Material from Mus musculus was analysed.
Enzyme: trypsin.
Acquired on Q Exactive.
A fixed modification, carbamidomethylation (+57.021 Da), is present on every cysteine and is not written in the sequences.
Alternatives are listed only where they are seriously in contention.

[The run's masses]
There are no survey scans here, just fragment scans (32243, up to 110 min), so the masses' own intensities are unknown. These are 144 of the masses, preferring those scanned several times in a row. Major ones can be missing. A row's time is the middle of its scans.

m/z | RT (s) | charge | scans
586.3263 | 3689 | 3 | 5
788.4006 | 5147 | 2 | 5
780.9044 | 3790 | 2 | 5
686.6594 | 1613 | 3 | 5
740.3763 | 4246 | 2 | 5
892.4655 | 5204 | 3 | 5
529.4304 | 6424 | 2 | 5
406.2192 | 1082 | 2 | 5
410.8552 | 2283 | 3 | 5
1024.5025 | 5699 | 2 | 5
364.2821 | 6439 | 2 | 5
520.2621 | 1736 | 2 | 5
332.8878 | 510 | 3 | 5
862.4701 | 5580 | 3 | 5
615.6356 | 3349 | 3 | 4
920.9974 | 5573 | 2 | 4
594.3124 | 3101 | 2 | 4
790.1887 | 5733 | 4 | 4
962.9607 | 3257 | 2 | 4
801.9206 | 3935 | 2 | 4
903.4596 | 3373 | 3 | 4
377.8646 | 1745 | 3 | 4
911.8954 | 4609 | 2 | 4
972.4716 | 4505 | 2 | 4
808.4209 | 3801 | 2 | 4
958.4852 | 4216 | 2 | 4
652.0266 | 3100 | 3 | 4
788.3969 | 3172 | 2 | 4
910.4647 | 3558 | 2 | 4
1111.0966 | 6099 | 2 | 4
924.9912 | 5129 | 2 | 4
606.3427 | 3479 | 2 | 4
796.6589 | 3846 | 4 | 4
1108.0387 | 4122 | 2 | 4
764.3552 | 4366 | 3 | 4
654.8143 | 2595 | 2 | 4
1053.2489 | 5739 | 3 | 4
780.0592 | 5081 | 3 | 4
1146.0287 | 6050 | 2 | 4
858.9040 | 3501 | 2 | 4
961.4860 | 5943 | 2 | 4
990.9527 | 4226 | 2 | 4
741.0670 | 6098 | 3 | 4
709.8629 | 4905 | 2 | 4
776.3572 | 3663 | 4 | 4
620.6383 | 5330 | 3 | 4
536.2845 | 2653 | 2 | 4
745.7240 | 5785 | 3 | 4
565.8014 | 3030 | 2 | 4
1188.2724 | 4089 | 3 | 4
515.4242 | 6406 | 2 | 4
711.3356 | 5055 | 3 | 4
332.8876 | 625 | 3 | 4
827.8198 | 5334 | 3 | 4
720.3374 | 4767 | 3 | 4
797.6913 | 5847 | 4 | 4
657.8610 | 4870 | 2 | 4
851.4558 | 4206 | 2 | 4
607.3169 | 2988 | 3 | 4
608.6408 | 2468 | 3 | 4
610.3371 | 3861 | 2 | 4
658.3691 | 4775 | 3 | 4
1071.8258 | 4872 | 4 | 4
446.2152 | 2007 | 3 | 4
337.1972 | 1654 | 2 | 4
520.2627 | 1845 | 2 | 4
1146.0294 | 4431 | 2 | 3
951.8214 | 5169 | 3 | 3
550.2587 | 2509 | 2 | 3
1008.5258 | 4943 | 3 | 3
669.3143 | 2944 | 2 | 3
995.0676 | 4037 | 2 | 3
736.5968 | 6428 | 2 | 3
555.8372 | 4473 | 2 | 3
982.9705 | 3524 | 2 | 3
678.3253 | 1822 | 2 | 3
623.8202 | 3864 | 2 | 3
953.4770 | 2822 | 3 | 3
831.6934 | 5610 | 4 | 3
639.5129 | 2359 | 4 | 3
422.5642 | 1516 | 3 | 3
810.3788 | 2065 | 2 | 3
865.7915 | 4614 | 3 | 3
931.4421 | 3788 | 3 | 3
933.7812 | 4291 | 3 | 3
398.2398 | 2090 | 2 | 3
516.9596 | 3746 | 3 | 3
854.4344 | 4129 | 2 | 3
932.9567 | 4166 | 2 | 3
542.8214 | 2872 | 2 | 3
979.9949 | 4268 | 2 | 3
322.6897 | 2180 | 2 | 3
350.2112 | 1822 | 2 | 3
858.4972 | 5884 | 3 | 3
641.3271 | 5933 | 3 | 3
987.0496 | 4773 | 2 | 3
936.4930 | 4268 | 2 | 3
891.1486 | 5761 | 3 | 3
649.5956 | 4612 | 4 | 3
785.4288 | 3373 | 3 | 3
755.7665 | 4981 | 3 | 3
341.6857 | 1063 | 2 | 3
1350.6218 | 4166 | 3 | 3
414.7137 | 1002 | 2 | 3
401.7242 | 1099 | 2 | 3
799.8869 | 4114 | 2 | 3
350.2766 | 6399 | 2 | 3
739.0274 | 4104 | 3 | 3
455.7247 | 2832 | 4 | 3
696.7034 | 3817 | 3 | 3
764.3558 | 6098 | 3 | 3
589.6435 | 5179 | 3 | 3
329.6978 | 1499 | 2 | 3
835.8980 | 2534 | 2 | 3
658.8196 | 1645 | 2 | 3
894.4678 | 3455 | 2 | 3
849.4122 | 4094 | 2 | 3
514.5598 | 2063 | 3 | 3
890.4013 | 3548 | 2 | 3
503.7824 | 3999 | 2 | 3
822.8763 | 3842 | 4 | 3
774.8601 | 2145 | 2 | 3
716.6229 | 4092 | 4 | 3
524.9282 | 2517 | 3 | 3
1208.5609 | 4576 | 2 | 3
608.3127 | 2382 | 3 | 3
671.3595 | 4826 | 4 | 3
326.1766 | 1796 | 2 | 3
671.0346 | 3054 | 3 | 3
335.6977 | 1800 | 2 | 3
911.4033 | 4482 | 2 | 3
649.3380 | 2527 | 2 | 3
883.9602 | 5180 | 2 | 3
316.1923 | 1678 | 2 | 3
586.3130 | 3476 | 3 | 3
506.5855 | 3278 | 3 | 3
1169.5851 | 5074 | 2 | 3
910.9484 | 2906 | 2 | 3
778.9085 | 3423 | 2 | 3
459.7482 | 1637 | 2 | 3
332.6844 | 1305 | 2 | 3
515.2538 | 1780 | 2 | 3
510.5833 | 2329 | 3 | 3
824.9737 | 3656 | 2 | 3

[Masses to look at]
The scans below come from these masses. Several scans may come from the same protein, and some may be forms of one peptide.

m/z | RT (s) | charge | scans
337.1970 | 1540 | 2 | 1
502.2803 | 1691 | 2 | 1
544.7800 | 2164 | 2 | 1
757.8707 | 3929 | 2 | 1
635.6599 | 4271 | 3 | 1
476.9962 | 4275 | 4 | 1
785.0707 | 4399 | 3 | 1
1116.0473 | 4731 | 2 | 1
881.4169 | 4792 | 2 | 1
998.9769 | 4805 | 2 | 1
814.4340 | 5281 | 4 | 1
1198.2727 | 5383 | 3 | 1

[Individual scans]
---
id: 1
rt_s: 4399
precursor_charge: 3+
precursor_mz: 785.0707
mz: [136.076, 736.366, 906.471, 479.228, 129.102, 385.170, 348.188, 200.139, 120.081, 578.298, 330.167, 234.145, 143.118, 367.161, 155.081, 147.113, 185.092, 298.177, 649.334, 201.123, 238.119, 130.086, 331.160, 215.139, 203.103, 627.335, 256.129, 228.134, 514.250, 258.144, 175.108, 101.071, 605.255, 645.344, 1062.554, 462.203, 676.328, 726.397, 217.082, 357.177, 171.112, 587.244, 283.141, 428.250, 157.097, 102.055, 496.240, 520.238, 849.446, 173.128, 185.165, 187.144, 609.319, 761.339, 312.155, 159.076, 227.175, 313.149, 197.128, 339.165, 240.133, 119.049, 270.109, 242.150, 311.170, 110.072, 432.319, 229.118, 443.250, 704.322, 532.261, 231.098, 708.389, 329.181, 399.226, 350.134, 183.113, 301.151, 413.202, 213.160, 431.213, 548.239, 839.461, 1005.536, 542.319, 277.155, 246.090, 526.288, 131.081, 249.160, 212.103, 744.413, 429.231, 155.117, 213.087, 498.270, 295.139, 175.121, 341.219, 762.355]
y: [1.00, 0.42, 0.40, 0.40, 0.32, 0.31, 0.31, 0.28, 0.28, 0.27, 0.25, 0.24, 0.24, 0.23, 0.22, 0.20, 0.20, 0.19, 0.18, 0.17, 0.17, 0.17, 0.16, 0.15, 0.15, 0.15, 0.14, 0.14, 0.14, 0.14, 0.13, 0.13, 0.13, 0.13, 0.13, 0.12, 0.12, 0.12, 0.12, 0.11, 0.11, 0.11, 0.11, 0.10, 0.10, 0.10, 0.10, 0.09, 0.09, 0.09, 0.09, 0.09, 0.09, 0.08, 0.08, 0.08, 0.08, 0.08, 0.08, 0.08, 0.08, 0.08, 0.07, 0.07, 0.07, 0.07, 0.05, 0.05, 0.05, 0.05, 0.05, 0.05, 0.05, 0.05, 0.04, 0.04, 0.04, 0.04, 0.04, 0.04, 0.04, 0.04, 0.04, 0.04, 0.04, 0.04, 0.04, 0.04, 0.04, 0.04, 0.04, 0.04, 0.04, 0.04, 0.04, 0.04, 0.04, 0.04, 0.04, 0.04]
Rank 1: TTLTDLVPGTEYGVGISAVMNSK
Reliability: 0.98
Other candidates: -
From: Tenascin-R (Tnr, Q8BYI9)
Peaks accounted for: 136.076 imm. Y, 736.366 y7, 906.471 y9, 479.228 y4, 129.102 y1-18, 385.170 int PGTE, 348.188 y3, 578.298 y5, 330.167 int LTD, 234.145 y2, 143.118 int GI-28, 155.081 int PG, 147.113 y1, 185.092 b2-18, 298.177 b3-18, 649.334 y6, 201.123 int IS, 238.119 int PGT-18, 130.086 y1-17, 331.160 y3-17, 215.139 int TL, 203.103 b2, 627.335 b6-18, 256.129 int PGT, 514.250 b5-18, 258.144 int GIS, 175.108 a2, 605.255 int PGTEYG, 645.344 b6, 1062.554 y11, 462.203 y4-17, 726.397 b7-18, 217.082 int TD, 171.112 int GI, 157.097 int GV, 102.055 imm. E, 849.446 y8, 173.128 int IS-28, 185.165 int LV-28, 187.144 int TL-28, 312.155 int LTD-18, 159.076 int GT, 197.128 int VP, 240.133 int GIS-18, 229.118 int DL, 443.250 int LTDL, 532.261 b5, 231.098 int TE, 329.181 int GISA, 399.226 b4-18, 350.134 int EYG, 183.113 int IS-18, 213.160 int LV, 431.213 int TLTD, 1005.536 y10, 246.090 int MN, 131.081 int GT-28, 744.413 b7, 429.231 int TDLV, 213.087 int TE-18

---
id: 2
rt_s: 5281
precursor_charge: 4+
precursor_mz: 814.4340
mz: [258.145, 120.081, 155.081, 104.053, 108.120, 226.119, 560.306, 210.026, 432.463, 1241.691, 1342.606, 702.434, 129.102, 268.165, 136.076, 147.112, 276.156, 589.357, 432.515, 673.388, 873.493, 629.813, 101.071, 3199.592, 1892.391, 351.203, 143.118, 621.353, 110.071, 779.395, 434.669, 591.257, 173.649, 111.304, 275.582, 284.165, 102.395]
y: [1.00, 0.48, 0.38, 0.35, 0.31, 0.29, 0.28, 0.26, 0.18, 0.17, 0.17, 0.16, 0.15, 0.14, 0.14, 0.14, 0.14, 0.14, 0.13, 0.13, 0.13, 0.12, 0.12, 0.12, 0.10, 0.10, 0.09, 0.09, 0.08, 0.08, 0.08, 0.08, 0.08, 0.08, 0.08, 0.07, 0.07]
Rank 1: VDPQLVDGHLSYFLGAIGMPGLTSLIGVQEK
Reliability: 0.60
Other candidates: -
From: Prostaglandin reductase 2 (Ptgr2, Q8VDQ1), if the peptide is right
Peaks accounted for: 258.145 y2-18, 120.081 imm. F, 155.081 int PG, 104.053 imm. M, 226.119 int PQ, 560.306 y5, 1241.691 y12, 129.102 y1-18, 268.165 int PGL, 136.076 imm. Y, 147.112 y1, 276.156 y2, 673.388 y6, 873.493 y8, 101.071 imm. Q, 621.353 y12^2, 110.071 imm. H, 284.165 a3

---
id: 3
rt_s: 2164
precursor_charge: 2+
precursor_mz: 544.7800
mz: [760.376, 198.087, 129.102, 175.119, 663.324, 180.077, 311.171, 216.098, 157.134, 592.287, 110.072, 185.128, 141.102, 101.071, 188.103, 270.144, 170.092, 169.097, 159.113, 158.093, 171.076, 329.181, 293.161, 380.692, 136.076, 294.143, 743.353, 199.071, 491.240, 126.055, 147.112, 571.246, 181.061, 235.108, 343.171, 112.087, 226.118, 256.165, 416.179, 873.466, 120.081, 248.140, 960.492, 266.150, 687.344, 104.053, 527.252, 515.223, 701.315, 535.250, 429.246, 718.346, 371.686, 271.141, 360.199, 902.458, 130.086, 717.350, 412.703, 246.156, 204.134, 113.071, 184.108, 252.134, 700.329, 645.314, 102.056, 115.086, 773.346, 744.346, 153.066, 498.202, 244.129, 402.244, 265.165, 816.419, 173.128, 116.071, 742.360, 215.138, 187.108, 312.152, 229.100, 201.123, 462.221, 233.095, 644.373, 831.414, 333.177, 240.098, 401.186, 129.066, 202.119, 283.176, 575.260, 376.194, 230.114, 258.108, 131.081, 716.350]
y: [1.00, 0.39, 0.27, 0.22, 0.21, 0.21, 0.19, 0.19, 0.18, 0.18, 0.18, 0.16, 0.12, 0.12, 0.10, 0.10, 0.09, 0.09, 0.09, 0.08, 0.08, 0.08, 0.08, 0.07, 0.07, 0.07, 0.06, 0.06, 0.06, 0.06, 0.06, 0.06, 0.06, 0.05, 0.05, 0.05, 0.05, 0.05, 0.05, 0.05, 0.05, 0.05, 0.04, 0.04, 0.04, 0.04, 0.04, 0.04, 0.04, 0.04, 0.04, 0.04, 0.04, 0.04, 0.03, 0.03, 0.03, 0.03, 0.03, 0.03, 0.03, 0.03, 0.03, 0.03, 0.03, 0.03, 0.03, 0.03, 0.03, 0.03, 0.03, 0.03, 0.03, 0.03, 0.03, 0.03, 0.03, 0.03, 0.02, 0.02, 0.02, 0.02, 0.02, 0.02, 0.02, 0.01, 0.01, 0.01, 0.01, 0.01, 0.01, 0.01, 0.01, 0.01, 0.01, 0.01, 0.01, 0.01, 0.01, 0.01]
Rank 1: QSIPATMNAR
Reliability: 0.99
Other candidates: -
From: Tenascin-R (Tnr, Q8BYI9)
Peaks accounted for: 760.376 y7, 198.087 b2-18, 175.119 y1, 663.324 y6, 311.171 b3-18, 216.098 b2, 592.287 y5, 141.102 int PA-28, 101.071 a1, 188.103 a2, 270.144 int PAT, 169.097 int PA, 158.093 y1-17, 329.181 b3, 380.692 y7^2, 743.353 y7-17, 199.071 b2-17, 491.240 y4, 343.171 y3-17, 112.087 imm. R-17, 873.466 y8, 960.492 y9, 104.053 imm. M, 371.686 y7-18^2, 360.199 y3, 246.156 y2, 252.134 int PAT-18, 645.314 y6-18, 173.128 int SI-28, 742.360 y7-18, 312.152 b3-17, 201.123 int SI, 233.095 int TM, 401.186 int PATM, 575.260 y5-17

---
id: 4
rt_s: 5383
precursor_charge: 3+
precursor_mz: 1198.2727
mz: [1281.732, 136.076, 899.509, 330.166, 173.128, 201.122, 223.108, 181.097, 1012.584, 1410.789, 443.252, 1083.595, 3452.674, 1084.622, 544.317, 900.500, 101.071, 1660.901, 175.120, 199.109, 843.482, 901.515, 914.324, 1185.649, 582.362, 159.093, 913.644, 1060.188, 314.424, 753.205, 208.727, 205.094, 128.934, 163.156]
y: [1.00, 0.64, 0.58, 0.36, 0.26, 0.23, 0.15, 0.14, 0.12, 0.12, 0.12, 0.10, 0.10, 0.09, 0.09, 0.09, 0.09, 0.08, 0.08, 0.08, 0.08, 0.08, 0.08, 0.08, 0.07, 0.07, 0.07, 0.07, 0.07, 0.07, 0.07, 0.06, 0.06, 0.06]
Rank 1: SIELEWDGPMAVTEYVISYQPTALGGLQLQQR
Reliability: 0.90
Other candidates: -
From: Tenascin-R (Tnr, Q8BYI9)
Peaks accounted for: 1281.732 y12, 136.076 imm. Y, 899.509 y8, 330.166 b3, 173.128 a2, 201.122 b2, 181.097 int PT-18, 1012.584 y9, 443.252 b4, 544.317 y4, 101.071 imm. Q, 175.120 y1, 199.109 int PT, 159.093 imm. W

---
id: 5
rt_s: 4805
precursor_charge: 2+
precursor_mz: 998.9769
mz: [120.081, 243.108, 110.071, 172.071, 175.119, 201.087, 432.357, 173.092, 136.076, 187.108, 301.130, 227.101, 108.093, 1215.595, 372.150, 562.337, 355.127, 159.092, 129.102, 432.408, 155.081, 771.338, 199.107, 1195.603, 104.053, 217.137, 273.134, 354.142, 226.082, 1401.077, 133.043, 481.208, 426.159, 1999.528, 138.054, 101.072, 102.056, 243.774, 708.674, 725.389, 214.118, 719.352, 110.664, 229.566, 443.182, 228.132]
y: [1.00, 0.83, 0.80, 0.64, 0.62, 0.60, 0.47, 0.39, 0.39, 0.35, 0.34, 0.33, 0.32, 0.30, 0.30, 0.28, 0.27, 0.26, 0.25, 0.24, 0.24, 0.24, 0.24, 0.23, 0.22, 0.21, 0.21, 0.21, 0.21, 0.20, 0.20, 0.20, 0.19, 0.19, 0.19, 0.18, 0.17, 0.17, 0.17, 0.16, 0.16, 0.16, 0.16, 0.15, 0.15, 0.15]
Rank 1: unassigned

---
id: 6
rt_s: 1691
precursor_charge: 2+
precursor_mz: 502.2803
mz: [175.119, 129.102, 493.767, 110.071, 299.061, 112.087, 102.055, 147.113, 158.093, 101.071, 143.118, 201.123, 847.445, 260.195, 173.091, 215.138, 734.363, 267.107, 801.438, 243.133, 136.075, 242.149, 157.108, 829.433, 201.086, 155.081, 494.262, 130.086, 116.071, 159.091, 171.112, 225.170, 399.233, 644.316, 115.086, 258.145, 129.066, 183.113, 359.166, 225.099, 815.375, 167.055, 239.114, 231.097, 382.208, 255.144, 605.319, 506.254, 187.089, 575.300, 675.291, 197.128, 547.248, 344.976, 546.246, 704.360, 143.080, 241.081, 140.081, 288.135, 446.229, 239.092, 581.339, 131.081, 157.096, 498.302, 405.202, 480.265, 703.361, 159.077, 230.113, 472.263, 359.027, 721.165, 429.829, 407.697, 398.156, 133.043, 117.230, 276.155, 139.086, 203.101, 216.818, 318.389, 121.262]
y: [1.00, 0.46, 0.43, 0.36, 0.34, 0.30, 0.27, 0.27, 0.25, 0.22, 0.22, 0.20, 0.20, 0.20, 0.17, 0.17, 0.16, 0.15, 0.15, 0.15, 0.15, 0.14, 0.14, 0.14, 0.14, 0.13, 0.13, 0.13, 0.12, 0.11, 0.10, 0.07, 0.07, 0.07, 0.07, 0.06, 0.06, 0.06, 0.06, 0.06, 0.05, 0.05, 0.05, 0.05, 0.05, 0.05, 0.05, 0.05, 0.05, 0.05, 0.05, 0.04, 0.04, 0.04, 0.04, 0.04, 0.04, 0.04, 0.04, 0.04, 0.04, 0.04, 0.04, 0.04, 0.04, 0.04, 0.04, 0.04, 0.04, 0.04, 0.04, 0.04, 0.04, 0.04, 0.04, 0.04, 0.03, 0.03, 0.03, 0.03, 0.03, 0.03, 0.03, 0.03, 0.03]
Rank 1: RLEVTTER
Reliability: 0.99
Other candidates: -
From: Tenascin-R (Tnr, Q8BYI9)
Peaks accounted for: 175.119 y1, 493.767 parent-17^2, 112.087 imm. R-17, 102.055 imm. E, 158.093 y1-17, 847.445 y7, 734.363 y6, 801.438 a7, 157.108 y1-18, 829.433 b7, 399.233 b3, 359.166 y6-17^2, 382.208 b3-17, 605.319 y5, 506.254 y4, 581.339 b5-18, 498.302 b4, 405.202 y3

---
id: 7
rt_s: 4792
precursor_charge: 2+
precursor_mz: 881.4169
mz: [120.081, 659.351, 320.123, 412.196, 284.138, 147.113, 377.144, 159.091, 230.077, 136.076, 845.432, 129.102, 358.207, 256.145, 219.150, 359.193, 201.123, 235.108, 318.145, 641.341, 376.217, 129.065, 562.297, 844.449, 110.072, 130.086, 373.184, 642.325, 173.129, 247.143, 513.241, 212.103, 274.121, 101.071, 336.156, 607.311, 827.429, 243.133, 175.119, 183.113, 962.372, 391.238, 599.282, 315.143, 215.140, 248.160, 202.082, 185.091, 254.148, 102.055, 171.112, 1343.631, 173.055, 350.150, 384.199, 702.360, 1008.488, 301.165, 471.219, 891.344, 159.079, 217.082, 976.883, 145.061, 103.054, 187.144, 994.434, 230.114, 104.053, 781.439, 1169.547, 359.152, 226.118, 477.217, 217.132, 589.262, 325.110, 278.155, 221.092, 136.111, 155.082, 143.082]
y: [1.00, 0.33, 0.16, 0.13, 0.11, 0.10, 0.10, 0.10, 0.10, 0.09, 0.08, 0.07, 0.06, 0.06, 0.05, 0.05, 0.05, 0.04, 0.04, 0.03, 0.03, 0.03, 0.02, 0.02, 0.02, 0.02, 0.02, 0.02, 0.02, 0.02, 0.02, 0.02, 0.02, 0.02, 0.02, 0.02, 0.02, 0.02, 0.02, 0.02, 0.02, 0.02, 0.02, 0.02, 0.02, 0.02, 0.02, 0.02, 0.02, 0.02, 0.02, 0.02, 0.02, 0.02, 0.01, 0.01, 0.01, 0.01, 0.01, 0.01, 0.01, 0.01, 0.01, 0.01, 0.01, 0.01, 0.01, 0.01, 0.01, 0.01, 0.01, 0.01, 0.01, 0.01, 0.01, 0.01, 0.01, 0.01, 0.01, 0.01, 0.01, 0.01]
Rank 1: GDFVTSFYWPWQTK
Reliability: 0.99
Other candidates: -
From: Prostaglandin reductase 2 (Ptgr2, Q8VDQ1)
Peaks accounted for: 120.081 imm. F, 659.351 y5, 320.123 b3, 412.196 int PWQ, 284.138 int WP, 147.113 y1, 159.091 imm. W, 136.076 imm. Y, 845.432 y6, 129.102 y1-18, 358.207 y3-18, 256.145 int WP-28, 219.150 int FV-28, 359.193 y3-17, 201.123 int VT, 235.108 int SF, 318.145 int TSF-18, 641.341 y5-18, 376.217 y3, 562.297 y4, 130.086 y1-17, 642.325 y5-17, 173.129 int VT-28, 247.143 int FV, 513.241 int PWQT, 212.103 int QT-18, 101.071 imm. Q, 336.156 int TSF, 183.113 int VT-18, 315.143 int WQ, 248.160 y2, 1343.631 y10, 173.055 b2, 350.150 int YW, 1008.488 y7, 145.061 a2, 230.114 int QT, 589.262 b6-18

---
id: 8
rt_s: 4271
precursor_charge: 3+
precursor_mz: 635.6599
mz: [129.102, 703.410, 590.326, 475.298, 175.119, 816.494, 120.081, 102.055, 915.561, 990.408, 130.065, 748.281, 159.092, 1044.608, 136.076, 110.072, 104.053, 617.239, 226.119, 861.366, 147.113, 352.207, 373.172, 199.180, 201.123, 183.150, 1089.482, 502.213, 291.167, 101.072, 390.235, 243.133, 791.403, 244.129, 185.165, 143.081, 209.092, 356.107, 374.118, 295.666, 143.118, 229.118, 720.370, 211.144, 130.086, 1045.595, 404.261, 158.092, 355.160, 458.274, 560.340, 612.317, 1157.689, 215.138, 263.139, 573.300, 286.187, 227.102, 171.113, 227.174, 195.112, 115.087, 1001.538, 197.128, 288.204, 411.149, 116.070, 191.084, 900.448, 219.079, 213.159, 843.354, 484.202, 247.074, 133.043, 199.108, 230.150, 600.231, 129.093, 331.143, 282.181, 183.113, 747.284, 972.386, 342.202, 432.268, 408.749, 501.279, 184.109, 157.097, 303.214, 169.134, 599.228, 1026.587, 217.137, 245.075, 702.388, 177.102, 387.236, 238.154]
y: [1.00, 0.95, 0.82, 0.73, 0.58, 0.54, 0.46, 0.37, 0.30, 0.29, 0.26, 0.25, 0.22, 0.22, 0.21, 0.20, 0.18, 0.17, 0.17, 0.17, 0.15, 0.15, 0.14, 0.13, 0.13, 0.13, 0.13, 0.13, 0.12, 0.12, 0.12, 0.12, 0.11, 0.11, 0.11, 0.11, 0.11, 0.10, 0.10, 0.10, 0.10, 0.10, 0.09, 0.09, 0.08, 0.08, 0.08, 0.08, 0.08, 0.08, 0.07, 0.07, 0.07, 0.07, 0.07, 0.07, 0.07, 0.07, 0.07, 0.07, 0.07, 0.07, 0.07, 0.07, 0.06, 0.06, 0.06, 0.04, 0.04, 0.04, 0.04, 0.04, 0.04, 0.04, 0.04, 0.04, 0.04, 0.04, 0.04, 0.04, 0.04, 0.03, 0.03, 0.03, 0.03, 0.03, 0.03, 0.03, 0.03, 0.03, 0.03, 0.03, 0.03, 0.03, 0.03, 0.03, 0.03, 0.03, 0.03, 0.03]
Rank 1: DKEEDMLEVLLDATKR
Reliability: 0.99
Other candidates: -
From: Tenascin-R (Tnr, Q8BYI9)
Peaks accounted for: 703.410 y6, 590.326 y5, 475.298 y4, 175.119 y1, 816.494 y7, 102.055 imm. E, 915.561 y8, 990.408 b8, 748.281 b6, 1044.608 y9, 104.053 imm. M, 617.239 b5, 226.119 b2-18, 861.366 b7, 352.207 y6^2, 373.172 b3, 199.180 int LL-28, 201.123 int EV-28, 1089.482 b9, 502.213 b4, 243.133 int LE, 244.129 b2, 185.165 int VL-28, 356.107 int EED-18, 374.118 int EED, 295.666 y5^2, 229.118 int EV, 404.261 y3, 158.092 y1-17, 355.160 b3-18, 458.274 y4-17, 1157.689 y10, 215.138 int LE-28, 573.300 y5-17, 286.187 y2-17, 227.102 b2-17, 227.174 int LL, 219.079 int DM-28, 213.159 int VL, 843.354 b7-18, 484.202 b4-18, 247.074 int DM, 230.150 int TK, 342.202 int LEV, 408.749 y7^2, 303.214 y2, 599.228 b5-18, 1026.587 y9-18, 245.075 int ED, 702.388 y12^2, 387.236 y3-17, 238.154 y4^2

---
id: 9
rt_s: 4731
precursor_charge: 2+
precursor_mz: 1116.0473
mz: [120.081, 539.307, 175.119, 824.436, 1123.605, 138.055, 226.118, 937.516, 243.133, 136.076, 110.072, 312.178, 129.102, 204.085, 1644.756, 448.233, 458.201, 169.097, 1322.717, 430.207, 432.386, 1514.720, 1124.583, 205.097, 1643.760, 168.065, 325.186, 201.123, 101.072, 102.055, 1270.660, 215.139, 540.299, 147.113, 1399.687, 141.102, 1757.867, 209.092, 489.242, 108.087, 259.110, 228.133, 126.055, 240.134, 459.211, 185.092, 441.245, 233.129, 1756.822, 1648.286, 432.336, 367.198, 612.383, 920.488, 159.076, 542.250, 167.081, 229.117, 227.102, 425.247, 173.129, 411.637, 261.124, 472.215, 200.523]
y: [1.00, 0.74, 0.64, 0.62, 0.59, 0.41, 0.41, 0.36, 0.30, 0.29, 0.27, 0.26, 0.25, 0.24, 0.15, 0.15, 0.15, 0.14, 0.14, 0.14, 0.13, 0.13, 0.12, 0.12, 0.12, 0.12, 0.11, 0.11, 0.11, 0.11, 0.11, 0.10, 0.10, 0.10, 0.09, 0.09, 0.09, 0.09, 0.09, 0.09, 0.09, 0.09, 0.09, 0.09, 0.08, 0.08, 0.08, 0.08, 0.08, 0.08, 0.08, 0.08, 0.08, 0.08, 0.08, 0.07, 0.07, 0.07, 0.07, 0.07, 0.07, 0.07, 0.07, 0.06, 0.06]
Rank 1: VGFGNLEDEFWLGLDNIHR
Reliability: 0.99
Other candidates: -
From: Tenascin-R (Tnr, Q8BYI9)
Peaks accounted for: 120.081 imm. F, 539.307 y4, 175.119 y1, 824.436 y7, 1123.605 y9, 937.516 y8, 243.133 int LE, 110.072 imm. H, 312.178 y2, 129.102 a2, 1644.756 y13 M+1, 458.201 b5-17, 1514.720 y12, 205.097 int GF, 1643.760 y13, 201.123 int LD-28, 102.055 imm. E, 1270.660 y10, 215.139 int LE-28, 1399.687 y11, 228.133 int NL, 920.488 y8-17, 229.117 int LD

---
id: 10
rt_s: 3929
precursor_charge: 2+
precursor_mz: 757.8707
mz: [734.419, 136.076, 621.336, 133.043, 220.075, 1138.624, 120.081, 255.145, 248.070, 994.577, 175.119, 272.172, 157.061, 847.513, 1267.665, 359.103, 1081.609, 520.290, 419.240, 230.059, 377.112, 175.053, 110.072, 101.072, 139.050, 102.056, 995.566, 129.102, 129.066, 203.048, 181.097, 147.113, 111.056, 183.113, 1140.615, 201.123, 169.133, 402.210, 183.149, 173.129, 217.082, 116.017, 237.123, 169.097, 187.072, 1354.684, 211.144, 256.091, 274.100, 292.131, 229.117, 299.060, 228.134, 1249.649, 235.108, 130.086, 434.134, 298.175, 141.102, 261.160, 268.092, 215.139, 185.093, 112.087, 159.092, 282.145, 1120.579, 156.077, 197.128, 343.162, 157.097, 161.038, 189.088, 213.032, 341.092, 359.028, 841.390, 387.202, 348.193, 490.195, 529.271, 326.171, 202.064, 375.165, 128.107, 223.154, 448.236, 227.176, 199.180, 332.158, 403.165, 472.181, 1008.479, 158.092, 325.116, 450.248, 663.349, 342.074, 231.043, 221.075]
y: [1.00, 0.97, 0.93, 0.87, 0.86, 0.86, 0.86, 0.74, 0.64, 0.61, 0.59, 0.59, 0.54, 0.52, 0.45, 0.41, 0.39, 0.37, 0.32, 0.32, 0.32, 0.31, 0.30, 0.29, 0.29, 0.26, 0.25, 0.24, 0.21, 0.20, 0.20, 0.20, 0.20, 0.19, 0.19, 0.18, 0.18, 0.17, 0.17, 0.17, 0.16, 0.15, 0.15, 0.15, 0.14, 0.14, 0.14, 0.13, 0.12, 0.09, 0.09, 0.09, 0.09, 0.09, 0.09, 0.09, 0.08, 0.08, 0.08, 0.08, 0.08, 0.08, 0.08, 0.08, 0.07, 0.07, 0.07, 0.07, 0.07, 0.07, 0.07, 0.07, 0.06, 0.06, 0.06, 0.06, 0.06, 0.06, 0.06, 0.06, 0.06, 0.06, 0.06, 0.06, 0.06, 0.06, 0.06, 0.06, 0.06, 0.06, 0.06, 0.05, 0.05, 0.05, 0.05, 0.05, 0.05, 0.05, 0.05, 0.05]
Rank 1: unidentified

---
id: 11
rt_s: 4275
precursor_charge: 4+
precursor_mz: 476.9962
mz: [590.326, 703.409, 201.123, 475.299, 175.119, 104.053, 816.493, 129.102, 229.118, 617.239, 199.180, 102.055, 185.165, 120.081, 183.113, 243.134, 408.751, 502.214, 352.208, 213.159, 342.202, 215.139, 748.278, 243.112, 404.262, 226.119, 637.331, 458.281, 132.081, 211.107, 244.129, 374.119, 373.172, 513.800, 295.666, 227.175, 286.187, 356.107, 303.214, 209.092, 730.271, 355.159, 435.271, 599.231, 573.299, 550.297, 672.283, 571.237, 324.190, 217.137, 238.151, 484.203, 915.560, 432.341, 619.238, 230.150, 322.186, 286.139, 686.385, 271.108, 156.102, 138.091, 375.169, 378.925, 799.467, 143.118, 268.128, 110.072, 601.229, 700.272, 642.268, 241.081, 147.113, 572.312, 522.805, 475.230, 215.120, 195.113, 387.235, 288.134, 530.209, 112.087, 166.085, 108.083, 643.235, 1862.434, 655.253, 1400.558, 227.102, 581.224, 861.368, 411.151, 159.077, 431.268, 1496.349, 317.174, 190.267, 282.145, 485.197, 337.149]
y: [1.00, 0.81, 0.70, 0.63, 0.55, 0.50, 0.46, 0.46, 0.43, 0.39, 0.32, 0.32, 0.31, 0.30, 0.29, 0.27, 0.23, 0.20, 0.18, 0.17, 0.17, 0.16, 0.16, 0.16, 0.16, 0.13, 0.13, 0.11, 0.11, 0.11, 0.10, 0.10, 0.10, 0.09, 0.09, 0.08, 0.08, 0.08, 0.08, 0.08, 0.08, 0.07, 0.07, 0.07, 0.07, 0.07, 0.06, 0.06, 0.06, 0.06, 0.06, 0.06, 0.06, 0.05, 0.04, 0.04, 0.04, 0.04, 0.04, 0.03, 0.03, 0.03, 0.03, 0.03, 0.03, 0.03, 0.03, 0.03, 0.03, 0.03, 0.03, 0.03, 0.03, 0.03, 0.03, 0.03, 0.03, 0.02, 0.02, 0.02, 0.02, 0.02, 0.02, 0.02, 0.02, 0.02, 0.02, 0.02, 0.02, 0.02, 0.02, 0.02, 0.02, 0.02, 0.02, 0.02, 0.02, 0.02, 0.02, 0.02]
Same neutral mass as scan 8, at another charge and at about the same time. Shared peaks include scan 8's y4^2, y5, y5^2, y6, y6^2, y7, y7^2 and y8.
Rank 1: DKEEDMLEVLLDATKR
Reliability: 0.98
Other candidates: -
From: Tenascin-R (Tnr, Q8BYI9)
Peaks accounted for: 590.326 y5, 703.409 y6, 201.123 int EV-28, 475.299 y4, 175.119 y1, 104.053 imm. M, 816.493 y7, 229.118 int EV, 617.239 b5, 199.180 int LL-28, 102.055 imm. E, 185.165 int VL-28, 243.134 int LE, 408.751 y7^2, 502.214 b4, 352.208 y6^2, 213.159 int VL, 342.202 int LEV, 215.139 int LE-28, 748.278 b6, 404.262 y3, 226.119 b2-18, 458.281 y8^2, 211.107 int EV-18, 244.129 b2, 374.119 int EED, 373.172 b3, 513.800 y9-18^2, 295.666 y5^2, 227.175 int LL, 286.187 y2-17, 356.107 int EED-18, 303.214 y2, 730.271 b6-18, 355.159 b3-18, 599.231 b5-18, 573.299 y5-17, 324.190 int LEV-18, 238.151 y4^2, 484.203 b4-18, 915.560 y8, 230.150 int TK, 686.385 y6-17, 799.467 y7-17, 572.312 y5-18, 522.805 y9^2, 387.235 y3-17, 112.087 imm. R-17, 227.102 b2-17, 861.368 b7

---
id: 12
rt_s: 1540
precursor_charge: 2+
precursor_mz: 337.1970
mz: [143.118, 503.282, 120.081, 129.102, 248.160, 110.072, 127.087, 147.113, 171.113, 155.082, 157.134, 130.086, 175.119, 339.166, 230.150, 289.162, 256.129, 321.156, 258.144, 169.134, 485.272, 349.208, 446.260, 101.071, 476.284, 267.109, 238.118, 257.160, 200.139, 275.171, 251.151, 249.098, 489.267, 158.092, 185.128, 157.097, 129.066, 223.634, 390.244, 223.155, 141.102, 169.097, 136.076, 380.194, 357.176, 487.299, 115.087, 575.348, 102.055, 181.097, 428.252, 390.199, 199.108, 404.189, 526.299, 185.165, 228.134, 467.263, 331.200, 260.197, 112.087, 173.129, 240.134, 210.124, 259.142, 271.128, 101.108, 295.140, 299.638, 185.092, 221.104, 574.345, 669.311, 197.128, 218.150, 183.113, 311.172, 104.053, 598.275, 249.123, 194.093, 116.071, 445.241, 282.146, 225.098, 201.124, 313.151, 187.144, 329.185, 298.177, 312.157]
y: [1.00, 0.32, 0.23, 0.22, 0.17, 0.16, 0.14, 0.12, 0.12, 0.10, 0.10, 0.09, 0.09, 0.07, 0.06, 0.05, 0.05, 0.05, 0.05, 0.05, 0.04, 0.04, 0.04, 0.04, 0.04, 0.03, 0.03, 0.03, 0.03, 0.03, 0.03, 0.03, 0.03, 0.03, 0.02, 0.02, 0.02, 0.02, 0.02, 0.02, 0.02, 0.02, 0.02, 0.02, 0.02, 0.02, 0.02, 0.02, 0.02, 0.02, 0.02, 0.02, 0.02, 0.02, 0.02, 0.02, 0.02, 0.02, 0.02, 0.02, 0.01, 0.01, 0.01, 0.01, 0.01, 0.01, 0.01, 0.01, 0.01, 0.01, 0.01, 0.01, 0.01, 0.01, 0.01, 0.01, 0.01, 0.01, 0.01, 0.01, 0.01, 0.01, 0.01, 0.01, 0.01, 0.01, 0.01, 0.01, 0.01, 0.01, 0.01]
Rank 1: GIGPTTK
Reliability: 0.95
Other candidates: -
From: Tenascin-R (Tnr, Q8BYI9)
Peaks accounted for: 143.118 a2, 503.282 y5, 129.102 y1-18, 248.160 y2, 127.087 int GP-28, 147.113 y1, 171.113 b2, 155.082 int GP, 130.086 y1-17, 230.150 y2-18, 256.129 int GPT, 485.272 y5-18, 349.208 y3, 446.260 y4, 238.118 int GPT-18, 200.139 a3, 223.634 y4^2, 357.176 int GPTT, 181.097 int PT-18, 428.252 y4-18, 199.108 int PT, 228.134 b3, 331.200 y3-18, 210.124 b3-18, 101.108 imm. K

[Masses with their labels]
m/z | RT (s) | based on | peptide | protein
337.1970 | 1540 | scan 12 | GIGPTTK | Tnr
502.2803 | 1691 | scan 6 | RLEVTTER | Tnr
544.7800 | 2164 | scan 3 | QSIPATMNAR | Tnr
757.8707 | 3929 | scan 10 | unlabelled | -
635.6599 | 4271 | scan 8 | DKEEDMLEVLLDATKR | Tnr
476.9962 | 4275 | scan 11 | DKEEDMLEVLLDATKR | Tnr
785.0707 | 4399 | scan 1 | TTLTDLVPGTEYGVGISAVMNSK | Tnr
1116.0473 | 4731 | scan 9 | VGFGNLEDEFWLGLDNIHR | Tnr
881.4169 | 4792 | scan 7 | GDFVTSFYWPWQTK | Ptgr2
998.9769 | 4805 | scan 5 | unlabelled | -
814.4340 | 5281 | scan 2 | VDPQLVDGHLSYFLGAIGMPGLTSLIGVQEK (uncertain) | Ptgr2, if the peptide is right
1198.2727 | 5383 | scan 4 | SIELEWDGPMAVTEYVISYQPTALGGLQLQQR | Tnr

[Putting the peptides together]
- Scans 1, 3, 4, 6, 8, 9, 11 and 12: 7 peptides of Tenascin-R (Tnr, Q8BYI9). These scans cover residues 32-39, 341-372, 644-683, 812-827 and 1199-1217 of its 1358 residues.